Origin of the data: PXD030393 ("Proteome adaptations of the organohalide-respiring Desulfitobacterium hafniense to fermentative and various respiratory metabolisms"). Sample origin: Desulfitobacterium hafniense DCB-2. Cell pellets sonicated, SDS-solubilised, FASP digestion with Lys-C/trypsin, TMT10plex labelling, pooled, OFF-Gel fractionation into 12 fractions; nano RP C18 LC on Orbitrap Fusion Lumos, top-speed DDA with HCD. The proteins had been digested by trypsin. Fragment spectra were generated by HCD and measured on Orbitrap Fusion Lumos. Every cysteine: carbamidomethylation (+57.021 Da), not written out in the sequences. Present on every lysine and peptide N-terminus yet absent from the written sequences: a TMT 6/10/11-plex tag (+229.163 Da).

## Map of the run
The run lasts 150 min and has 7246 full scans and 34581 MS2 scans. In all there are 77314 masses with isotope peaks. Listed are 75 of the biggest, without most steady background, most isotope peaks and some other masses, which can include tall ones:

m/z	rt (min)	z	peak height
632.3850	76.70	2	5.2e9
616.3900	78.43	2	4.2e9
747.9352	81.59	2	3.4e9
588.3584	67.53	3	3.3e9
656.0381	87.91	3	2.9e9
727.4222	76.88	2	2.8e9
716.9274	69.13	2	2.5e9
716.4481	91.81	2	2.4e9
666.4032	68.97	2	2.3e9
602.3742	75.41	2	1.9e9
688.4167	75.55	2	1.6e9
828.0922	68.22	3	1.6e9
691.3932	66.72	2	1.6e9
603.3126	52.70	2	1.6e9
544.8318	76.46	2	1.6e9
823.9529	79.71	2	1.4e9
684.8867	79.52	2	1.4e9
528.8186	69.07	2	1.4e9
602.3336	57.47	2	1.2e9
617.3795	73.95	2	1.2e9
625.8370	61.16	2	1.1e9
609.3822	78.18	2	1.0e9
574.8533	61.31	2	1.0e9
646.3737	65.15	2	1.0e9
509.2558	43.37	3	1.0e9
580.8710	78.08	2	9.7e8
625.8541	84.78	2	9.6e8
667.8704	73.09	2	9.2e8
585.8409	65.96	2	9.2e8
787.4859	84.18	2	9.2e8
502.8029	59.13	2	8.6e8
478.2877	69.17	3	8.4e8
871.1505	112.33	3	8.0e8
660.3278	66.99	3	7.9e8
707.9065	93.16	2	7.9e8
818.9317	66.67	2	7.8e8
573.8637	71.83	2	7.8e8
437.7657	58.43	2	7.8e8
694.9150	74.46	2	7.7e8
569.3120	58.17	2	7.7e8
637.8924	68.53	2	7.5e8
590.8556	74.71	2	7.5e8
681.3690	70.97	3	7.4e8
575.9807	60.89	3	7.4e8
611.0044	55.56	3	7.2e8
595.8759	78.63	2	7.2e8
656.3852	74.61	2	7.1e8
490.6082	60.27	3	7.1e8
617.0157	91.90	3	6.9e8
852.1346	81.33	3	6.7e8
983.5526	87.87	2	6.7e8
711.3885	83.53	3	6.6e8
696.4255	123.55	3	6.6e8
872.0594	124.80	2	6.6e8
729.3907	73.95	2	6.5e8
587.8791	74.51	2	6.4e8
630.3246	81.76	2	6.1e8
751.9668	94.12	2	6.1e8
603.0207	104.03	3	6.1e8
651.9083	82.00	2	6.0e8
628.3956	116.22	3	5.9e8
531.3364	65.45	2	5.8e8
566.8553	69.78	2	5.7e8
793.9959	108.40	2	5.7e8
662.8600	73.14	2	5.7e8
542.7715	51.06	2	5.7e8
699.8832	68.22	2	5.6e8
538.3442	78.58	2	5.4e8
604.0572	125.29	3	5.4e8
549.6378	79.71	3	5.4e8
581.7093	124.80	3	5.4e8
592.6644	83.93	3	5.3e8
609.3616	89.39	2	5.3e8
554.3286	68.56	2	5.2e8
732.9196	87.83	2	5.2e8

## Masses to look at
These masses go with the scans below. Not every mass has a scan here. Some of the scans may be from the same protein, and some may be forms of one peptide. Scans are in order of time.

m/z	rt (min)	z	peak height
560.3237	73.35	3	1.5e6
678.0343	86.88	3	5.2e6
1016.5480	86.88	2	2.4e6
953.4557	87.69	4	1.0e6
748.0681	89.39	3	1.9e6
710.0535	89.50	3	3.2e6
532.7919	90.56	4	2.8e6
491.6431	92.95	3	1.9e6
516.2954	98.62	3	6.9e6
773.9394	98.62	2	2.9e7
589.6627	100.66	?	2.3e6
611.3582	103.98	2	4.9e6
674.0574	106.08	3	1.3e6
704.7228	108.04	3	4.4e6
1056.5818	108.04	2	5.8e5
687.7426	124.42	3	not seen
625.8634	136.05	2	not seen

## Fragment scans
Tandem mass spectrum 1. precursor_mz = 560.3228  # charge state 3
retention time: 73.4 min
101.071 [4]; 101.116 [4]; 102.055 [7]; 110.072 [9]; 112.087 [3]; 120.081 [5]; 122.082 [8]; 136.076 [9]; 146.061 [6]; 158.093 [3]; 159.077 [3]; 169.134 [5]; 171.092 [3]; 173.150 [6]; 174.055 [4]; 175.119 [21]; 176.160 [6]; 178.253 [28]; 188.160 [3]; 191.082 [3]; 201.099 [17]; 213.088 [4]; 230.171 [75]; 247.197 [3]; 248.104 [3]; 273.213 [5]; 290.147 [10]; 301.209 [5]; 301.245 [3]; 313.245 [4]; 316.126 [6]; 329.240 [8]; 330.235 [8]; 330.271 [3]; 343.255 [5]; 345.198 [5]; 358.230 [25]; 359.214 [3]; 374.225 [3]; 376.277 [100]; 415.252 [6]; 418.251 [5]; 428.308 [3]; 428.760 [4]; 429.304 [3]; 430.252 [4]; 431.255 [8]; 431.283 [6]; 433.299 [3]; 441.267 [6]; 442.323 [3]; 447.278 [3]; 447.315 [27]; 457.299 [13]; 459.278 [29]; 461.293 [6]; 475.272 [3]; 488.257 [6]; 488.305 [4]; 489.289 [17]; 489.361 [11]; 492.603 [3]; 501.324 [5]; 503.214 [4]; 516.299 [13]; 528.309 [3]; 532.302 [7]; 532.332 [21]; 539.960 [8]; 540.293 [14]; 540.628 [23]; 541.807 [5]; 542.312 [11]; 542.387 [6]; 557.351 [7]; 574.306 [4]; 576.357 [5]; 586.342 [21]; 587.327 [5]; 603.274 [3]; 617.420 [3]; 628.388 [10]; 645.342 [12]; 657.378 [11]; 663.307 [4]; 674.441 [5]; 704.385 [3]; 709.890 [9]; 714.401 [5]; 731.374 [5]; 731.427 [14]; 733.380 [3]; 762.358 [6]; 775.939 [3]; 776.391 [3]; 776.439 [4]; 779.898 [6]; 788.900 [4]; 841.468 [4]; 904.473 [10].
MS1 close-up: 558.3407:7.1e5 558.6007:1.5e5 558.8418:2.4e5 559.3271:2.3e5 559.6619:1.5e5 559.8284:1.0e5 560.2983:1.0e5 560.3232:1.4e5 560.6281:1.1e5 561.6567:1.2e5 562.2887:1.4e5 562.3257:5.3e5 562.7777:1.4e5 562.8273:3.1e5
Proposed peptide: VIEGM(+15.99)ETGQIK
Assignment confidence: fairly high
Other contenders: n/a
From: Molybdopterin oxidoreductase (Dhaf_3153, B8G1C3)
Interpreted peaks: y1 at 376.277; cleaved tag at 230.171; y2 at 489.361; b4 at 628.388; b6 at 904.473; b1 at 329.240; imm(E) at 102.055; y4 at 674.441; imm(Q) at 101.071; a1 at 301.245; b2 at 442.323; y3 at 617.420

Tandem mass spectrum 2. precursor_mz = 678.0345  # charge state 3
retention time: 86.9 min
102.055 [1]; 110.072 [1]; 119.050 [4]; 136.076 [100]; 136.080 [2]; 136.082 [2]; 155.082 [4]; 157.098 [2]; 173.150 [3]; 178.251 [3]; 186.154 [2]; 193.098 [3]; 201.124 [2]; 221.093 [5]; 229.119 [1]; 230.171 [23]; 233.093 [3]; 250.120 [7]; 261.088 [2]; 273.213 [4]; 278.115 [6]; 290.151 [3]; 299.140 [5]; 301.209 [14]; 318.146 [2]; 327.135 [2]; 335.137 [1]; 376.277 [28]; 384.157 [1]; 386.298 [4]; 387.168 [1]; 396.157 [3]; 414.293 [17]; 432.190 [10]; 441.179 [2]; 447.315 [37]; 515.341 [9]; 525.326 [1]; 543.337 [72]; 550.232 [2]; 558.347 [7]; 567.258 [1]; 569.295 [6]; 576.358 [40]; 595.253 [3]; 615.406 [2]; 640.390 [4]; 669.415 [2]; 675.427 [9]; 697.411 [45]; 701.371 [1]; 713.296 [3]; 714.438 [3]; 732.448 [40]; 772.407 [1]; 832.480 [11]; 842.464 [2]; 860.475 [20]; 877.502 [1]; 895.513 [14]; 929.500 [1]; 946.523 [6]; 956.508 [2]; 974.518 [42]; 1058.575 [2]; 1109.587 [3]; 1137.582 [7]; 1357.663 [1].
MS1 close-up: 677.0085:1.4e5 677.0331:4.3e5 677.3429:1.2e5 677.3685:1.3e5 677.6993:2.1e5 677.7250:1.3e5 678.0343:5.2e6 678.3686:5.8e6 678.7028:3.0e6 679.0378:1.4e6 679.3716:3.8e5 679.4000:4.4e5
Proposed peptide: ALEPGYNYYGVEAK
Assignment confidence: high
Other contenders: n/a
From: Uncharacterized protein (Dhaf_3159, B8G1C9)
Interpreted peaks: imm(Y) at 136.076; b3 at 543.337; b5 at 697.411; b7 at 974.518; y3 at 576.358; y5 at 732.448; y2 at 447.315; y1 at 376.277; cleaved tag at 230.171; b6 at 860.475; b2 at 414.293; b1 at 301.209; y6 at 895.513; a6 at 832.480; internal PGYN at 432.190; y4 at 675.427; a3 at 515.341; b8 at 1137.582; internal YN-CO at 250.120; y3-H2O at 558.347; internal YN at 278.115; a7 at 946.523; internal YY-CO at 299.140; internal GY at 221.093; internal PG at 155.082; b4 at 640.390; a2 at 386.298; a1 at 273.213; a8 at 1109.587; y5-H2O at 714.438; internal GY-CO at 193.098; internal PGYNY at 595.253; internal YY at 327.135; a5 at 669.415; internal GV at 157.098; internal YNY at 441.179; y7 at 1058.575; internal PGY at 318.146; internal VE-CO at 201.124; b7-H2O at 956.508; b6-H2O at 842.464; internal YYG at 384.157; b10 at 1357.663; imm(E) at 102.055; y6-H2O at 877.502; internal VE at 229.119; internal GYN at 335.137; b3-H2O at 525.326

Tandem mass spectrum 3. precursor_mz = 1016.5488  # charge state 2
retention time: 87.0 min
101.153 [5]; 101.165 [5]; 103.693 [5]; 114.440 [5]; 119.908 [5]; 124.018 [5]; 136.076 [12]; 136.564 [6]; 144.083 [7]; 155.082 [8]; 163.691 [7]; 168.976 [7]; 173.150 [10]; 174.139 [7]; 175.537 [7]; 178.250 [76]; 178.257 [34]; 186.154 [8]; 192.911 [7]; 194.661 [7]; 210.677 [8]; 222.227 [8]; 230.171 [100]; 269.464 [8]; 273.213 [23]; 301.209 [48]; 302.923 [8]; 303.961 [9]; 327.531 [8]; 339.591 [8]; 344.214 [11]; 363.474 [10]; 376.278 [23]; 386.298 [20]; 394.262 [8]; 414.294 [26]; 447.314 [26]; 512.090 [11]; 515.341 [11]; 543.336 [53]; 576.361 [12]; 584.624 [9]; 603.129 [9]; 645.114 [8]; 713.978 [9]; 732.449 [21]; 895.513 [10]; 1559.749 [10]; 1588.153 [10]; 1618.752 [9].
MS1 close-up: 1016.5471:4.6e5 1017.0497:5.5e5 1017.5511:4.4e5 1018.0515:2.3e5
Same neutral mass as scan 2, at another charge and at about the same time. Recurring here: that scan's b1, b2, b3, y1, y2, y3, y5 and y6.
Proposed peptide: ALEPGYNYYGVEAK
Assignment confidence: high
Other contenders: n/a
From: Uncharacterized protein (Dhaf_3159, B8G1C9)
Interpreted peaks: cleaved tag at 230.171; b3 at 543.336; b1 at 301.209; b2 at 414.294; y2 at 447.314; a1 at 273.213; y1 at 376.278; y5 at 732.449; a2 at 386.298; imm(Y) at 136.076; y3 at 576.361; a3 at 515.341; y6 at 895.513

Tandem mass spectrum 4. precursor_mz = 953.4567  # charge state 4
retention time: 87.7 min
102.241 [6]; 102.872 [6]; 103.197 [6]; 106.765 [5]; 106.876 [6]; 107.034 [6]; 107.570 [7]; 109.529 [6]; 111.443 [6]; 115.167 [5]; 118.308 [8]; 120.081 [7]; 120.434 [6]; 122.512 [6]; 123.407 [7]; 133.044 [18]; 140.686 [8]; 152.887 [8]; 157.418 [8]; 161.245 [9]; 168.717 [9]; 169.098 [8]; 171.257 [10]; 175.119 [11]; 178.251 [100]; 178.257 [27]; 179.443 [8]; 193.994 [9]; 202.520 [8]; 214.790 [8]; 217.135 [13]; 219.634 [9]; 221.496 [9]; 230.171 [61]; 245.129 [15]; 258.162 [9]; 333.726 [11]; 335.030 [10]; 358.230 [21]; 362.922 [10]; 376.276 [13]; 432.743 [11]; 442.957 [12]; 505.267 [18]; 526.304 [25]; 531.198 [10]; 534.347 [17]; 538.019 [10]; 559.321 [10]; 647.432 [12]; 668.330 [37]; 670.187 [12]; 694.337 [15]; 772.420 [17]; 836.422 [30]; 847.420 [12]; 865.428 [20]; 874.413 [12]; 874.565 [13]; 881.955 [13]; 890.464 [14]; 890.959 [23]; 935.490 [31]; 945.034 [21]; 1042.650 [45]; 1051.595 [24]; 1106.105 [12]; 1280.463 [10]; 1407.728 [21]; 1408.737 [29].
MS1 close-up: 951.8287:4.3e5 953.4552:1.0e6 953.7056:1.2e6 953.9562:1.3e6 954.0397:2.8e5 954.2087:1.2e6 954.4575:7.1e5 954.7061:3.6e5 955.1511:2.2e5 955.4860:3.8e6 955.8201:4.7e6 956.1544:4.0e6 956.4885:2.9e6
Proposed peptide: QM(+15.99)YPAVCASCGVDTM(+15.99)VPFQPSGDKPVYCR
Assignment confidence: fairly high
Other contenders: n/a
From: Uncharacterized protein (Dhaf_0281, B8G0T0)
Interpreted peaks: cleaved tag at 230.171; b3 at 668.330; b6 at 935.490; b5 at 836.422; y10+i at 1408.737; y6²⁺ at 526.304; y6 at 1051.595; y13²⁺+i at 890.959; y10 at 1407.728; b1 at 358.230; imm(C(cam)) at 133.044; b2 at 505.267; b5-CH4SO at 772.420; y5 at 694.337; y13²⁺ at 890.464; y13-NH3²⁺ at 881.955; y1 at 175.119; imm(F) at 120.081

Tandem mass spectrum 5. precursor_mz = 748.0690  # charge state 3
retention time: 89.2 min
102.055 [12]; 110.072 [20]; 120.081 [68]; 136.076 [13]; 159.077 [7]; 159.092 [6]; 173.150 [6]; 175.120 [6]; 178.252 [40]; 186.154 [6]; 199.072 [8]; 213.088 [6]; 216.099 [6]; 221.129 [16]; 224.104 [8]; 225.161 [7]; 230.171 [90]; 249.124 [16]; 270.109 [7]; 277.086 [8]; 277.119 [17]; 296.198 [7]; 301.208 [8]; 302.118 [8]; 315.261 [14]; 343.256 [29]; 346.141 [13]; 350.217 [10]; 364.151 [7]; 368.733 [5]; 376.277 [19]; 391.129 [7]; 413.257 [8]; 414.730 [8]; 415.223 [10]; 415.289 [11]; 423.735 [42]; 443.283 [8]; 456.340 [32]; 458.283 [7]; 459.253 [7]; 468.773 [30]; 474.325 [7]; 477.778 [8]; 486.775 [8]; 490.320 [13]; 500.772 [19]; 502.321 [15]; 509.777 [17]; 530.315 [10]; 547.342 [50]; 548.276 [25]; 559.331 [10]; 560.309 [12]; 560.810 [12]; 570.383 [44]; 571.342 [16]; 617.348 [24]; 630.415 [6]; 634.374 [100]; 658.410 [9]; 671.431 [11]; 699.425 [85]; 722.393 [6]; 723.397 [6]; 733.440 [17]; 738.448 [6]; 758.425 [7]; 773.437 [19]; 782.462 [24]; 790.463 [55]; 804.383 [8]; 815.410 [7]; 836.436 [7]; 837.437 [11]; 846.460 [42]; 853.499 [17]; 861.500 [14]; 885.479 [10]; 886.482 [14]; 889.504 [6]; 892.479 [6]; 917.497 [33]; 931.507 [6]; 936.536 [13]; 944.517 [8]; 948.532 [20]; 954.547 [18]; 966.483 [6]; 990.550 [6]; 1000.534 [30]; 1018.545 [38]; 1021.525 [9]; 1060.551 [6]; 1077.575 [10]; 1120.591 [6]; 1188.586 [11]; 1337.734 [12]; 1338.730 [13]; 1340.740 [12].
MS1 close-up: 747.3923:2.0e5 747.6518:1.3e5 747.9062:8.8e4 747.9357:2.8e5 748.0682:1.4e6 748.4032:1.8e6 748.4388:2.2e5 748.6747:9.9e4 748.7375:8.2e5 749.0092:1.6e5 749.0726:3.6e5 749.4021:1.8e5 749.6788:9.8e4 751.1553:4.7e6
Proposed peptide: ILNEM(+15.99)ATFESAGVSGKN
Assignment confidence: high
Other contenders: n/a
From: Nicotinate-nucleotide--dimethylbenzimidazole phosphoribosyltransferase (cobT, B8G2F3)
Interpreted peaks: y4 at 634.374; cleaved tag at 230.171; b4 at 699.425; imm(F) at 120.081; y6 at 790.463; y3 at 547.342; b3 at 570.383; b5 at 846.460; b7 at 1018.545; b6 at 917.497; b2 at 456.340; b7-H2O at 1000.534; b1 at 343.256; b5-CH4SO at 782.462; y4-NH3 at 617.348; y8 at 948.532; y6-NH3 at 773.437; b7-CH4SO at 954.547; b6-CH4SO at 853.499; internal FE at 277.119; y5 at 733.440; internal TF at 249.124; internal TF-CO at 221.129; internal SGK at 502.321; y7 at 861.500; a1 at 315.261; y2 at 490.320; internal FES-H2O at 346.141; imm(E) at 102.055; a4 at 671.431; internal GK at 415.289; y3-NH3 at 530.315; y9 at 1077.575; internal EM(+15.99) at 277.086; internal SA at 159.077; internal NEM(+15.99) at 391.129; internal FES at 364.151; a6 at 889.504; a7 at 990.550; y9-NH3 at 1060.551; y8-NH3 at 931.507; internal SAG at 216.099

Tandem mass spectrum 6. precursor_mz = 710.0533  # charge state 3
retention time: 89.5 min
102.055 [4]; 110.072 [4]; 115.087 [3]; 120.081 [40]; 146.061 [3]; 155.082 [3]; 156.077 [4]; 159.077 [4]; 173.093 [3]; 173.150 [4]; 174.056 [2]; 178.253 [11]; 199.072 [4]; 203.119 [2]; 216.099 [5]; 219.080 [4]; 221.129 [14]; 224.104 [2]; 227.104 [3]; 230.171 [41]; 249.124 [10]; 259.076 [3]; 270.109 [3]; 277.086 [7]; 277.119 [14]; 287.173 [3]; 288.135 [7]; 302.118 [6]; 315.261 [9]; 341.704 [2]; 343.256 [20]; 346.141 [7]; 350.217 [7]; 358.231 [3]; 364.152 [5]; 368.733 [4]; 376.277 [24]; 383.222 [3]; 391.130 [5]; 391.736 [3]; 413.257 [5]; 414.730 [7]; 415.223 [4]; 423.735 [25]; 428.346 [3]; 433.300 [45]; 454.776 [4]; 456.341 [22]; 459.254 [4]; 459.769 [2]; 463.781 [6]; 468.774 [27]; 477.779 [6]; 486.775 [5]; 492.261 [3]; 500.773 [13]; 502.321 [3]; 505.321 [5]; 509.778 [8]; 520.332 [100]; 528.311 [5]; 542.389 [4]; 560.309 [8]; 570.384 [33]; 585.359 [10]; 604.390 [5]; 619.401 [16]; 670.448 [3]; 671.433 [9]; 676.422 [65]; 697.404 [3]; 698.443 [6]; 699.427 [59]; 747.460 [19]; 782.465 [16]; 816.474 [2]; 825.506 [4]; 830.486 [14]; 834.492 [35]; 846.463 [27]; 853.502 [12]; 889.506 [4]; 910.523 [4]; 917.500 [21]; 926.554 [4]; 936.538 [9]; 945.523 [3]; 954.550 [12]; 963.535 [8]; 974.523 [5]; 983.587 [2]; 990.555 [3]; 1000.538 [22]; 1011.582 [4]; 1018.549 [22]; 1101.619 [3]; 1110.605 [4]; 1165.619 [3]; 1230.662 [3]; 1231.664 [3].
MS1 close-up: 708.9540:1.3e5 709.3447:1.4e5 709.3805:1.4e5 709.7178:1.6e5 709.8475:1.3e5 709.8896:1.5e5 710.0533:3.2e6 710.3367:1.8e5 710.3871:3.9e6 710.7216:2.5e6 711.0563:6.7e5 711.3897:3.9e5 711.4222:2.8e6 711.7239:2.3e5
Compared with scan 5, the neutral mass is about 114.05 Da lighter. Shared peaks include scan 5's b1, b2, b3, b4, b5, b6 and b7. Moved by the same mass: that scan's y2 to 376.277 (y1 here), y3 to 433.300 (y2 here), y4 to 520.332 (y3 here), y5 to 619.401 (y4 here), y6 to 676.422 (y5 here).
Proposed peptide: ILNEM(+15.99)ATFESAGVSGK
Assignment confidence: high
Other contenders: n/a
From: Nicotinate-nucleotide--dimethylbenzimidazole phosphoribosyltransferase (cobT, B8G2F3)
Interpreted peaks: y3 at 520.332; y5 at 676.422; b4 at 699.427; y2 at 433.300; cleaved tag at 230.171; imm(F) at 120.081; y7 at 834.492; b3 at 570.384; b5 at 846.463; y1 at 376.277; b7-H2O at 1000.538; b7 at 1018.549; b2 at 456.341; b6 at 917.500; b1 at 343.256; y6 at 747.460; b5-CH4SO at 782.465; y4 at 619.401; internal TF-CO at 221.129; internal FE at 277.119; b6-CH4SO at 853.502; b7-CH4SO at 954.550; internal TF at 249.124; a1 at 315.261; a4 at 671.433; y8 at 963.535; internal FES-H2O at 346.141; internal EM(+15.99) at 277.086; internal SAG at 216.099; internal FES at 364.152; internal NEM(+15.99) at 391.130; a6 at 889.506; imm(E) at 102.055; internal M(+15.99)A at 219.080; internal SA at 159.077; a3 at 542.389; y9 at 1110.605; y3-H2O at 502.321; y8-H2O at 945.523; b8 at 1165.619; internal EM(+15.99)-H2O at 259.076; b9-CH4SO+i at 1231.664; internal AT at 173.093; internal AT-H2O at 155.082; a2 at 428.346; a7 at 990.555; b9-CH4SO at 1230.662; b8-CH4SO at 1101.619; y7-H2O at 816.474

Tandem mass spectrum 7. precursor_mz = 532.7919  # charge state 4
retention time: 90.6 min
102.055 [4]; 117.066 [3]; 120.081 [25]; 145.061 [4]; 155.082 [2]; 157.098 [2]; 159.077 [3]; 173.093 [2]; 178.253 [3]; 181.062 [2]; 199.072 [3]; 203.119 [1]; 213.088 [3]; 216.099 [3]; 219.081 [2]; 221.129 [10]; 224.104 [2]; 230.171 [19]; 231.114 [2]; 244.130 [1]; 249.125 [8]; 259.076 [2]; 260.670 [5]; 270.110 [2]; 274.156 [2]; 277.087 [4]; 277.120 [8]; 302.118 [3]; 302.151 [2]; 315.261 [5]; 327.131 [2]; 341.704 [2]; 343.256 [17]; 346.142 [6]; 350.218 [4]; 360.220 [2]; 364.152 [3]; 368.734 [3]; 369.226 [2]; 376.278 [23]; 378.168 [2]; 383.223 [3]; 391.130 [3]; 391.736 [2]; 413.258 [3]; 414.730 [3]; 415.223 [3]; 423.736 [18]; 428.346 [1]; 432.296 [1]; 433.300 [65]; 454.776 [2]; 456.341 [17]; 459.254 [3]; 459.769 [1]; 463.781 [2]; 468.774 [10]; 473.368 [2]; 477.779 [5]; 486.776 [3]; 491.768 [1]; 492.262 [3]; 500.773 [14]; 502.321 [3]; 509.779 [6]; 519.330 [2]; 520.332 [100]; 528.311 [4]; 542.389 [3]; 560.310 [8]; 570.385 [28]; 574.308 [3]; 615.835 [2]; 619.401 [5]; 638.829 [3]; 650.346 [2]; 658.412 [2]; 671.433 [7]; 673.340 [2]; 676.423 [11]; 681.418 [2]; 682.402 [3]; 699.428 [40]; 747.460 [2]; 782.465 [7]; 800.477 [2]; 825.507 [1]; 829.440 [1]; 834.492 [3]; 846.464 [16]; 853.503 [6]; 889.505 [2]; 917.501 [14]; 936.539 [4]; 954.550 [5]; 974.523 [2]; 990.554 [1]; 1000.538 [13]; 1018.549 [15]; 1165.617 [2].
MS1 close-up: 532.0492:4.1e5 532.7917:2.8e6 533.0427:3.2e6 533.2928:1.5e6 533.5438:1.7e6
The same neutral mass as scan 6, at another charge. Shared peaks include scan 6's b8, y1, y2, y3, y4, y5, y6 and y7.
Proposed peptide: ILNEM(+15.99)ATFESAGVSGK
Assignment confidence: high
Other contenders: n/a
From: Nicotinate-nucleotide--dimethylbenzimidazole phosphoribosyltransferase (cobT, B8G2F3)
Interpreted peaks: y3 at 520.332; y2 at 433.300; b4 at 699.428; b3 at 570.385; imm(F) at 120.081; y1 at 376.278; cleaved tag at 230.171; b2 at 456.341; b1 at 343.256; b5 at 846.464; b7 at 1018.549; b6 at 917.501; b7-H2O at 1000.538; y5 at 676.423; internal TF-CO at 221.129; internal TF at 249.125; internal FE at 277.120; b5-CH4SO at 782.465; a4 at 671.433; b6-CH4SO at 853.503; internal FES-H2O at 346.142; b7-CH4SO at 954.550; a1 at 315.261; y3²⁺ at 260.670; y4 at 619.401; internal EM(+15.99) at 277.087; imm(E) at 102.055; internal SG at 145.061; y3-H2O at 502.321; internal FES at 364.152; y7 at 834.492; internal SAG at 216.099; internal SA at 159.077; internal NEM(+15.99) at 391.130; internal SG-CO at 117.066; a3 at 542.389; b4-NH3 at 682.402; internal EM(+15.99)-H2O at 259.076; y6 at 747.460; internal TFE at 378.168; b8 at 1165.617; a6 at 889.505; internal M(+15.99)A at 219.081; internal AT-H2O at 155.082; internal TF-H2O at 231.114; b4-H2O at 681.418; internal GV at 157.098; y5-H2O at 658.412; internal AT at 173.093; internal GVS at 244.130; a7 at 990.554; a2 at 428.346; b5-NH3 at 829.440

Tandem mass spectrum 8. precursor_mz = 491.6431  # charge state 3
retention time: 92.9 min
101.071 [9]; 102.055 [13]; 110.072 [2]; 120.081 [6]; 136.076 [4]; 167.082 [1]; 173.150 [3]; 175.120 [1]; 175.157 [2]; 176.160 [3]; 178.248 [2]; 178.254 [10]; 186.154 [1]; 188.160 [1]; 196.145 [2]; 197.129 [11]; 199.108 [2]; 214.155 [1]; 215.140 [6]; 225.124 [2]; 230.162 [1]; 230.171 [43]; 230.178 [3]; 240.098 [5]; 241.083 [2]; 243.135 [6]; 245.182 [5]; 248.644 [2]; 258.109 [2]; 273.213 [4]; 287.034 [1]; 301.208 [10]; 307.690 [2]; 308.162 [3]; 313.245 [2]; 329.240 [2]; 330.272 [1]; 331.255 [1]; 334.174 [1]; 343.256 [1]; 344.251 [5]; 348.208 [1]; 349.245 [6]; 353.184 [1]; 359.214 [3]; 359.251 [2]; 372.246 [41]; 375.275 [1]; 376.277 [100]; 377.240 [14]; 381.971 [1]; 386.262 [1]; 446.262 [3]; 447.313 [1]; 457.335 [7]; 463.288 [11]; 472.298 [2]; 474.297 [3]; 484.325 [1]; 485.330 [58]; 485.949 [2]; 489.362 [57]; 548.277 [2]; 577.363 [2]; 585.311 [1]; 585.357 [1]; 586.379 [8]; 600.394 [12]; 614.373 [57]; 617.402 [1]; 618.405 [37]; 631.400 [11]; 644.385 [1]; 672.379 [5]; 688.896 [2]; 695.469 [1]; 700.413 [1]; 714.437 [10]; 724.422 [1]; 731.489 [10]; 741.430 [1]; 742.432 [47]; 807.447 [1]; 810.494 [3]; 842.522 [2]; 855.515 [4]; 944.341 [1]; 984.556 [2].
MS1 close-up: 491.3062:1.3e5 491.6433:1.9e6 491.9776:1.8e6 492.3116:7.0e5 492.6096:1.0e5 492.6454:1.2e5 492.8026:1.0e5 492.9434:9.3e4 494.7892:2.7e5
Proposed peptide: AALEQLELK
Assignment confidence: high
Other contenders: n/a
From: Nicotinate-nucleotide--dimethylbenzimidazole phosphoribosyltransferase (cobT, B8G2F3)
Interpreted peaks: y1 at 376.277; b3 at 485.330; y2 at 489.362; b4 at 614.373; b5 at 742.432; cleaved tag at 230.171; b2 at 372.246; y3 at 618.405; imm(E) at 102.055; y3-H2O at 600.394; b1 at 301.208; y4 at 731.489; a5 at 714.437; imm(Q) at 101.071; a4 at 586.379; a3 at 457.335; internal LE-CO at 215.140; internal LE at 243.135; a2 at 344.251; y2²⁺ at 245.182; internal EQ-H2O at 240.098; b6 at 855.515; a1 at 273.213; internal LE-H2O at 225.124; internal EQ at 258.109; b7 at 984.556; y1-NH3 at 359.251; y5-NH3 at 842.522; b5-H2O at 724.422

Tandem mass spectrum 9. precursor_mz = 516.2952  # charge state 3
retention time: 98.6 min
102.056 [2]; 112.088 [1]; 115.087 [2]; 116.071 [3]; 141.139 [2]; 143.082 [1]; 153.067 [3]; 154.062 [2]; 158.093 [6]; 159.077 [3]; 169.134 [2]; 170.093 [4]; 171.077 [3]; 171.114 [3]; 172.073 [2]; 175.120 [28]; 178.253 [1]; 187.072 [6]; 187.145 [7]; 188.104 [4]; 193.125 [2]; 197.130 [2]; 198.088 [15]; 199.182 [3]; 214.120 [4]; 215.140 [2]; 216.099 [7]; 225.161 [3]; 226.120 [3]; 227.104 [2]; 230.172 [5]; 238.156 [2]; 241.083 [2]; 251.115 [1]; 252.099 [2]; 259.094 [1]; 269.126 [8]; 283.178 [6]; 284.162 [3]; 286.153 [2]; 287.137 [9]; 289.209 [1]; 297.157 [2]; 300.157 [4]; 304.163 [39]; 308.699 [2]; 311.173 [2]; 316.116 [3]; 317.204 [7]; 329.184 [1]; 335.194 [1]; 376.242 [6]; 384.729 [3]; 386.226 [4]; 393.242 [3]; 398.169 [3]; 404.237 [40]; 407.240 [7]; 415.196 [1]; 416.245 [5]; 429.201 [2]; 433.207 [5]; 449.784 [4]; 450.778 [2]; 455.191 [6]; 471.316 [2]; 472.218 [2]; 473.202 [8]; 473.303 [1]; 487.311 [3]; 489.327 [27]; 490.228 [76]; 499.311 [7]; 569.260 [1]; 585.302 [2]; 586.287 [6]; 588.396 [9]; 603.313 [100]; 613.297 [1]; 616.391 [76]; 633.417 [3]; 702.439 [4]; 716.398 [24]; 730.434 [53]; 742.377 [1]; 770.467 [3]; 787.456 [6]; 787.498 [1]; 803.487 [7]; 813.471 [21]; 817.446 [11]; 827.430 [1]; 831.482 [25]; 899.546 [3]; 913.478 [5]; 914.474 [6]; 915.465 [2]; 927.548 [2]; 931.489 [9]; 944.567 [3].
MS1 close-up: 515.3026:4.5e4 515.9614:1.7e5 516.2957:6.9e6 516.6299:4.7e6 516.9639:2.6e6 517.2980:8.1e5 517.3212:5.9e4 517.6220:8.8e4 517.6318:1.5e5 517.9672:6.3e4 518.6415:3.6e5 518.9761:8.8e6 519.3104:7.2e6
Proposed peptide: SSLVNTLLGEER
Assignment confidence: high
Other contenders: n/a
From: GTPase Der (der, B8G2P9)
Interpreted peaks: y5 at 603.313; y4 at 490.228; b4 at 616.391; b5 at 730.434; b2 at 404.237; y2 at 304.163; y1 at 175.120; a3 at 489.327; b6 at 831.482; y6 at 716.398; b6-H2O at 813.471; internal NT-H2O at 198.088; y7 at 817.446; a4 at 588.396; y8 at 931.489; y2-NH3 at 287.137; y4-NH3 at 473.202; a6 at 803.487; b3-H2O at 499.311; internal TL-CO at 187.145; b1 at 317.204; internal NT at 216.099; y1-NH3 at 158.093; internal GE at 187.072; y5-NH3 at 586.287; a2 at 376.242; y8-H2O+i at 914.474; cleaved tag at 230.172; y3 at 433.207; y8-H2O at 913.478; b2-H2O at 386.226; internal VN at 214.120; a5 at 702.439; internal LGE at 300.157; internal NT-CO at 188.104; internal GE-CO at 159.077; internal LG at 171.114; internal GEE at 316.116; b7 at 944.567; imm(E) at 102.056; internal NTL-H2O at 311.173; y5-H2O at 585.302; internal TL at 215.140; internal LGEE at 429.201; internal EE-H2O at 241.083; y2-H2O at 286.153; internal TL-H2O at 197.130; b7-NH3 at 927.548; y4-H2O at 472.218; internal EE at 259.094; imm(R-NH3) at 112.088; a1 at 289.209; y3-H2O at 415.196; internal NTL at 329.184

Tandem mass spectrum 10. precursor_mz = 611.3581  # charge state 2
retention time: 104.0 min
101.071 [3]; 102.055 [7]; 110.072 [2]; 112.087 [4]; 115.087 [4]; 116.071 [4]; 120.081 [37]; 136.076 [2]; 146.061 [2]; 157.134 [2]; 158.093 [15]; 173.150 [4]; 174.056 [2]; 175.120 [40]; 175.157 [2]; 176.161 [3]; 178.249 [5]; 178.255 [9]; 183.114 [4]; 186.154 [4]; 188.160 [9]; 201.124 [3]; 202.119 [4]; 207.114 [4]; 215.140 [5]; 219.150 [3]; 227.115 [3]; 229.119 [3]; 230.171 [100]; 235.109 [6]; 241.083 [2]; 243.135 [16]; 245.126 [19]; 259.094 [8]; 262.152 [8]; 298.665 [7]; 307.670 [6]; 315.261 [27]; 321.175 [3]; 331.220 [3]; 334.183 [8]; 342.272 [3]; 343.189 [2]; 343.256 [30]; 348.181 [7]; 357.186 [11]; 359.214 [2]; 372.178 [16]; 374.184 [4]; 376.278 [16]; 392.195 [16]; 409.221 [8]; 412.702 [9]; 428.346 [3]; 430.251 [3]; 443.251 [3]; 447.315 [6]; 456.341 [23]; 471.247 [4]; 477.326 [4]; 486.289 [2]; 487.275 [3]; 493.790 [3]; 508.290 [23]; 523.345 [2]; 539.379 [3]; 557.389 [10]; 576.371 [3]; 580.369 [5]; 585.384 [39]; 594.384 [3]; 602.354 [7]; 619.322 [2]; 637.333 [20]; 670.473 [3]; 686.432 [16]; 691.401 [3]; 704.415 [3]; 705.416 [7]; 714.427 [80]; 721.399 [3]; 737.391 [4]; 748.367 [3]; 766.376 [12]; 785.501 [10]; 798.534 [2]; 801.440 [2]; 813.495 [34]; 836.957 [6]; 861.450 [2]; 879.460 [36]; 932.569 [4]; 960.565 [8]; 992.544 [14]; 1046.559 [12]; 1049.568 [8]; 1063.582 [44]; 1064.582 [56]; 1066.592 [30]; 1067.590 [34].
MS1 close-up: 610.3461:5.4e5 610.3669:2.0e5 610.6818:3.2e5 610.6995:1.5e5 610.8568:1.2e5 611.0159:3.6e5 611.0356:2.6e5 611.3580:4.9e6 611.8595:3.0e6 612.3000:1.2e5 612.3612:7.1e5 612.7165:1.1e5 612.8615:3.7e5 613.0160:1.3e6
Proposed peptide: ILEEVFSR
Assignment confidence: high
Other contenders: n/a
From: Cystathionine gamma-synthase (Dhaf_1383, B8G2C1)
Interpreted peaks: cleaved tag at 230.171; b4 at 714.427; y1 at 175.120; b3 at 585.384; imm(F) at 120.081; y7 at 879.460; b5 at 813.495; b1 at 343.256; a1 at 315.261; b2 at 456.341; y4 at 508.290; y5 at 637.333; y2-NH3 at 245.126; internal LEE at 372.178; a4 at 686.432; y3-NH3 at 392.195; internal LE at 243.135; y1-NH3 at 158.093; y6 at 766.376; a3 at 557.389; a5 at 785.501; b6 at 960.565; y2 at 262.152; y3 at 409.221; internal EE at 259.094; imm(E) at 102.055; precursor-H2O²⁺ at 602.354; internal FS at 235.109; internal LE-CO at 215.140; internal FS-CO at 207.114; internal LEEV at 471.247; imm(R-NH3) at 112.087; a6 at 932.569; internal EV at 229.119; y6-H2O at 748.367; internal EV-CO at 201.124; a2 at 428.346; y5-H2O at 619.322; y7-H2O at 861.450; internal EE-H2O at 241.083

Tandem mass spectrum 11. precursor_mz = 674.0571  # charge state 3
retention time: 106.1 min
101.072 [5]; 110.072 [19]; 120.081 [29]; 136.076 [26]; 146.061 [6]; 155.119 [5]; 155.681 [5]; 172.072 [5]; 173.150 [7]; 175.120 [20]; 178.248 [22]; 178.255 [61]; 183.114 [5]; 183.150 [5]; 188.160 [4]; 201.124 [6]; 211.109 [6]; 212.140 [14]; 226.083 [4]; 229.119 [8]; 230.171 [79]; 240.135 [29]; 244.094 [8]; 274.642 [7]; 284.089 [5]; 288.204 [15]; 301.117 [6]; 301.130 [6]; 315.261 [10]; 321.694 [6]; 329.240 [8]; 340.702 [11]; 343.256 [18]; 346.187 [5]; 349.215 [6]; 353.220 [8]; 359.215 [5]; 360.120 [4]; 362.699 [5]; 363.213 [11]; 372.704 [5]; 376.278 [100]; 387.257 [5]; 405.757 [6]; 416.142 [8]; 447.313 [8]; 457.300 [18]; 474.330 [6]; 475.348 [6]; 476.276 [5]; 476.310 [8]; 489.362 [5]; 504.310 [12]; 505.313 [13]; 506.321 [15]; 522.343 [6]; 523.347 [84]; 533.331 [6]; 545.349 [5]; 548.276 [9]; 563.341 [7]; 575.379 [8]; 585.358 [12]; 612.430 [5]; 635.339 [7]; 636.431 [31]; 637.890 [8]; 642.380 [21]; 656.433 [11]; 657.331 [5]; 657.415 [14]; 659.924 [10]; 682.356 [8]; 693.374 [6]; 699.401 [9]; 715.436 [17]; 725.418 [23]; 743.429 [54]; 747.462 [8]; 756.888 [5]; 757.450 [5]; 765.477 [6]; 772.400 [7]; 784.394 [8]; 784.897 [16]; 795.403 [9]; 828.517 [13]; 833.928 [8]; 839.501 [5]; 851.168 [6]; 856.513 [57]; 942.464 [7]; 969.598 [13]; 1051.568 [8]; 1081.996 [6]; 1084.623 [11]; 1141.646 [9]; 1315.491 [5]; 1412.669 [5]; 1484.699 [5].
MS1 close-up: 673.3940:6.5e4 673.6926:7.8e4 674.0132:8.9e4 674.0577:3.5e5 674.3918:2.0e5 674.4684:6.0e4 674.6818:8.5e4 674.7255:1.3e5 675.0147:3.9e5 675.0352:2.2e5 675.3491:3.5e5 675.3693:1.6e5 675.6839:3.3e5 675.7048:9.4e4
Proposed peptide: LNQGTLLDGNELFK
Assignment confidence: high
Other contenders: n/a
From: ATPase (Dhaf_3692, B8FR21)
Interpreted peaks: y1 at 376.278; y2 at 523.347; cleaved tag at 230.171; b6 at 856.513; b5 at 743.429; y3 at 636.431; imm(F) at 120.081; b5-H2O at 725.418; b4 at 642.380; b1 at 343.256; b2 at 457.300; a5 at 715.436; y2-NH3 at 506.321; a6 at 828.517; b7 at 969.598; b3 at 585.358; b8 at 1084.623; a1 at 315.261; b9 at 1141.646; y7 at 1051.568; internal DGNE at 416.142; y4-H2O at 747.462; internal GNE at 301.117; y4 at 765.477; imm(Q) at 101.072

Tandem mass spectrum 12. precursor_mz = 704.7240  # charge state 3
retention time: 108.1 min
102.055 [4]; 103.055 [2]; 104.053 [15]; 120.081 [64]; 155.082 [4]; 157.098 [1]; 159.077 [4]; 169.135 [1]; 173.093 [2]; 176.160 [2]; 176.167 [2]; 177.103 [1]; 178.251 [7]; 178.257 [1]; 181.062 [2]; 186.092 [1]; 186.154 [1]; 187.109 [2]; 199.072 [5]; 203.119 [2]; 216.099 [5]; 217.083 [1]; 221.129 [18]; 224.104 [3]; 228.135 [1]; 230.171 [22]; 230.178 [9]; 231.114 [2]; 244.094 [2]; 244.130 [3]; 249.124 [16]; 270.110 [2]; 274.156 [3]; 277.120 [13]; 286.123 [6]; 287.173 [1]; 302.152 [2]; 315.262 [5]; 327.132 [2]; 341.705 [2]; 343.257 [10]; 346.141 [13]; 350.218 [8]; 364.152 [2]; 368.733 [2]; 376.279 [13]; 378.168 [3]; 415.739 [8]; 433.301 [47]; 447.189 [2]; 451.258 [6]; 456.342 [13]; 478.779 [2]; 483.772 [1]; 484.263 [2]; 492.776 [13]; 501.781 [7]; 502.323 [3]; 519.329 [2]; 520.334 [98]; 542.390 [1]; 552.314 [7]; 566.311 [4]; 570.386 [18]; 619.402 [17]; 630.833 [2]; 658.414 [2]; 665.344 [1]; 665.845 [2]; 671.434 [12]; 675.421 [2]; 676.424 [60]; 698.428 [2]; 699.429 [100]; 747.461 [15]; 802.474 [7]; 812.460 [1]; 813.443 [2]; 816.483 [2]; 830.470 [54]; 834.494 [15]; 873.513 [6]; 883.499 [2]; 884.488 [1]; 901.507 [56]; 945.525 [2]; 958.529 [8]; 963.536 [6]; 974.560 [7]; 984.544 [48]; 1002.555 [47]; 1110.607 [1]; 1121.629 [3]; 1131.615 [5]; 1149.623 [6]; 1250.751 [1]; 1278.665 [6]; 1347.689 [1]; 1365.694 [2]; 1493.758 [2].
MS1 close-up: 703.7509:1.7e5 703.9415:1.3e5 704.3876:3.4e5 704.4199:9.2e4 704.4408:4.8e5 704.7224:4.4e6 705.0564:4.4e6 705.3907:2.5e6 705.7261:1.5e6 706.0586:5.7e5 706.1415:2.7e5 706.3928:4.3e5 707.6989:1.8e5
Against scan 6, the neutral mass is about 15.99 Da lighter. The peaks in common include that scan's y2, y3, y4, y5, y6, y7, y8 and y9. Shifted by that mass: scan 6's b5 to 830.470, b6 to 901.507, b7 to 1002.555, b8 to 1149.623.
Proposed peptide: ILNEMATFESAGVSGK
Assignment confidence: high
Other contenders: n/a
From: Nicotinate-nucleotide--dimethylbenzimidazole phosphoribosyltransferase (cobT, B8G2F3)
Interpreted peaks: b4 at 699.429; y3 at 520.334; imm(F) at 120.081; y5 at 676.424; b6 at 901.507; b5 at 830.470; b7-H2O at 984.544; b7 at 1002.555; y2 at 433.301; cleaved tag at 230.171; internal TF-CO at 221.129; b3 at 570.386; y4 at 619.402; internal TF at 249.124; y6 at 747.461; y7 at 834.494; imm(M) at 104.053; y1 at 376.279; internal FES-H2O at 346.141; b2 at 456.342; internal FE at 277.120; a4 at 671.434; b1 at 343.257; a5 at 802.474; a7 at 974.560; b9 at 1278.665; a6 at 873.513; y8 at 963.536; b8 at 1149.623; internal SAG at 216.099; b8-H2O at 1131.615; internal ES-H2O at 199.072; a1 at 315.262; internal SA at 159.077; internal AT-H2O at 155.082; imm(E) at 102.055; internal TFE at 378.168; internal GVS at 244.130; a8 at 1121.629; y3-H2O at 502.323; internal AT at 173.093; y5-H2O at 658.414; internal FES at 364.152; b5-NH3 at 813.443; internal NE at 244.094; y7-H2O at 816.483; y8-H2O at 945.525; b10 at 1365.694; b6-H2O at 883.499; internal VS at 187.109; b12 at 1493.758; internal TF-H2O at 231.114; y9 at 1110.607; b6-NH3 at 884.488; b10-H2O at 1347.689; internal LN at 228.135; b5-H2O at 812.460; internal GV at 157.098; internal ES at 217.083; a3 at 542.390

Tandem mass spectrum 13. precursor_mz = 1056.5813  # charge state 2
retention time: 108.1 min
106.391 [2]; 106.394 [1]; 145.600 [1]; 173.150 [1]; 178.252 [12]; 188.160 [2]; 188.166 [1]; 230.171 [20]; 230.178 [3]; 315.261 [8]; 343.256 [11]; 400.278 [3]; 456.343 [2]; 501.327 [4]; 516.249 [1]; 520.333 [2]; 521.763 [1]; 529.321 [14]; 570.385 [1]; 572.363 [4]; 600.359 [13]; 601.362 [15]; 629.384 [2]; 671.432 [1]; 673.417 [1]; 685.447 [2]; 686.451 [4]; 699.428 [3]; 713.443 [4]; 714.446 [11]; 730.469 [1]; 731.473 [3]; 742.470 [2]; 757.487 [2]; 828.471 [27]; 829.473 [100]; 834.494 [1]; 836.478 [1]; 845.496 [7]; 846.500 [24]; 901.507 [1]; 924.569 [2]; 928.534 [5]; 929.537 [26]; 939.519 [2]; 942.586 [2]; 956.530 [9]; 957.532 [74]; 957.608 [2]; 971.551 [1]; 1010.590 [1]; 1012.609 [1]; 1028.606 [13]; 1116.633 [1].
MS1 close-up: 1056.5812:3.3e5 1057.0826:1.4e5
Same neutral mass as scan 12, at another charge and at about the same time. Shared peaks include scan 12's b1, b2, b3, b4, b6, y3 and y7.
Proposed peptide: ILNEMATFESAGVSGK
Assignment confidence: fairly high
Other contenders: n/a
From: Nicotinate-nucleotide--dimethylbenzimidazole phosphoribosyltransferase (cobT, B8G2F3)
Interpreted peaks: cleaved tag at 230.171; b1 at 343.256; a1 at 315.261; b4 at 699.428; b2 at 456.343; y3 at 520.333; b3 at 570.385; b6 at 901.507; a4 at 671.432; y7 at 834.494

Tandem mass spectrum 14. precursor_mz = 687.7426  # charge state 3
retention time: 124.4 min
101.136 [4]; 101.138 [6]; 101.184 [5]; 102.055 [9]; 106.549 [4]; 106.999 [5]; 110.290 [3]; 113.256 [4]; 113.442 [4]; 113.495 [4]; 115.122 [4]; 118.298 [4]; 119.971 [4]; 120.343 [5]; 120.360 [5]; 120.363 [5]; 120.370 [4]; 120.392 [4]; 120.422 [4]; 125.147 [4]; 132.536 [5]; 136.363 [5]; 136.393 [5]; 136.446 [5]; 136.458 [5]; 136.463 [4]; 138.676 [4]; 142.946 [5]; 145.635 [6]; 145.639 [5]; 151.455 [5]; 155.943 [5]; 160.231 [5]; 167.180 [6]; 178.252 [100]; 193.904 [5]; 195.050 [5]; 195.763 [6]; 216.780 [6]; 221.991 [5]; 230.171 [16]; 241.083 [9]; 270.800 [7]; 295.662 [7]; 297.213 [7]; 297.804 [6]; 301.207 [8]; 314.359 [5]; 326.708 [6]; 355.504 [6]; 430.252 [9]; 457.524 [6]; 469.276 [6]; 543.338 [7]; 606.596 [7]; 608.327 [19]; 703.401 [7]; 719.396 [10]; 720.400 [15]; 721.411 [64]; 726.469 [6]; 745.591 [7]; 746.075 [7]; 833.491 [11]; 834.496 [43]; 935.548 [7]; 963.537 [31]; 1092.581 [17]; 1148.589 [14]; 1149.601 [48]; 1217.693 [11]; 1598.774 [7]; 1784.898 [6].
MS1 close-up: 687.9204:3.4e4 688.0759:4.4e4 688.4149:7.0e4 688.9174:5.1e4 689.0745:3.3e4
Proposed peptide: not identified

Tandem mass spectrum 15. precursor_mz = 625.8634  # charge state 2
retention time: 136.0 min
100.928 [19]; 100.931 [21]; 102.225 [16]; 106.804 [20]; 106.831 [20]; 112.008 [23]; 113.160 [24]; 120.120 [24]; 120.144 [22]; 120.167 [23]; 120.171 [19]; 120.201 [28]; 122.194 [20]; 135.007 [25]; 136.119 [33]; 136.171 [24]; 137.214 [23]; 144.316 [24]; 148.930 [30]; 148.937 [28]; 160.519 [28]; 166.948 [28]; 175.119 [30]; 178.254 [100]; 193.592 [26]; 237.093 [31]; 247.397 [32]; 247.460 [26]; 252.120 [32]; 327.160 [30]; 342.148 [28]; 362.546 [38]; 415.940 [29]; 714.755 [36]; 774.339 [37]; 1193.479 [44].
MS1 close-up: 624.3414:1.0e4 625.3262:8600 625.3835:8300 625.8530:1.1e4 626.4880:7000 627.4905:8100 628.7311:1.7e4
Proposed peptide: none found

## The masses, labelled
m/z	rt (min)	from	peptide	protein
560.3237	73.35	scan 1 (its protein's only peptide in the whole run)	VIEGM(+15.99)ETGQIK	Molybdopterin oxidoreductase (B8G1C3) (rests on one peptide)
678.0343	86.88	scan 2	ALEPGYNYYGVEAK	Uncharacterized protein (B8G1C9)
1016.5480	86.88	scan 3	ALEPGYNYYGVEAK	Uncharacterized protein (B8G1C9)
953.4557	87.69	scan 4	QM(+15.99)YPAVCASCGVDTM(+15.99)VPFQPSGDKPVYCR	Uncharacterized protein (B8G0T0)
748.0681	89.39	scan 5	ILNEM(+15.99)ATFESAGVSGKN	cobT
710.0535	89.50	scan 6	ILNEM(+15.99)ATFESAGVSGK	cobT
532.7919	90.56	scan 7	ILNEM(+15.99)ATFESAGVSGK	cobT
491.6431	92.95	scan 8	AALEQLELK	cobT
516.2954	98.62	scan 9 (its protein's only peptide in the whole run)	SSLVNTLLGEER	der (rests on one peptide)
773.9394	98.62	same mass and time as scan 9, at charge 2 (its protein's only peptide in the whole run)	SSLVNTLLGEER	der (rests on one peptide)
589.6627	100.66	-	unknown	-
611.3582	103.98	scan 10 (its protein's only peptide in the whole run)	ILEEVFSR	Cystathionine gamma-synthase (B8G2C1) (rests on one peptide)
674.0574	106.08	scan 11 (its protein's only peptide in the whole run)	LNQGTLLDGNELFK	ATPase (B8FR21) (rests on one peptide)
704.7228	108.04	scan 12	ILNEMATFESAGVSGK	cobT
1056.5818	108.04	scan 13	ILNEMATFESAGVSGK	cobT
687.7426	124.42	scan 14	unknown	-
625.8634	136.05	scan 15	unknown	-

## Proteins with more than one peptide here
- Scans 5, 6, 7, 8, 12 and 13: 3 peptides of Nicotinate-nucleotide--dimethylbenzimidazole phosphoribosyltransferase (cobT, B8G2F3). These scans cover residues 316-324 and 352-368 of its 368 residues.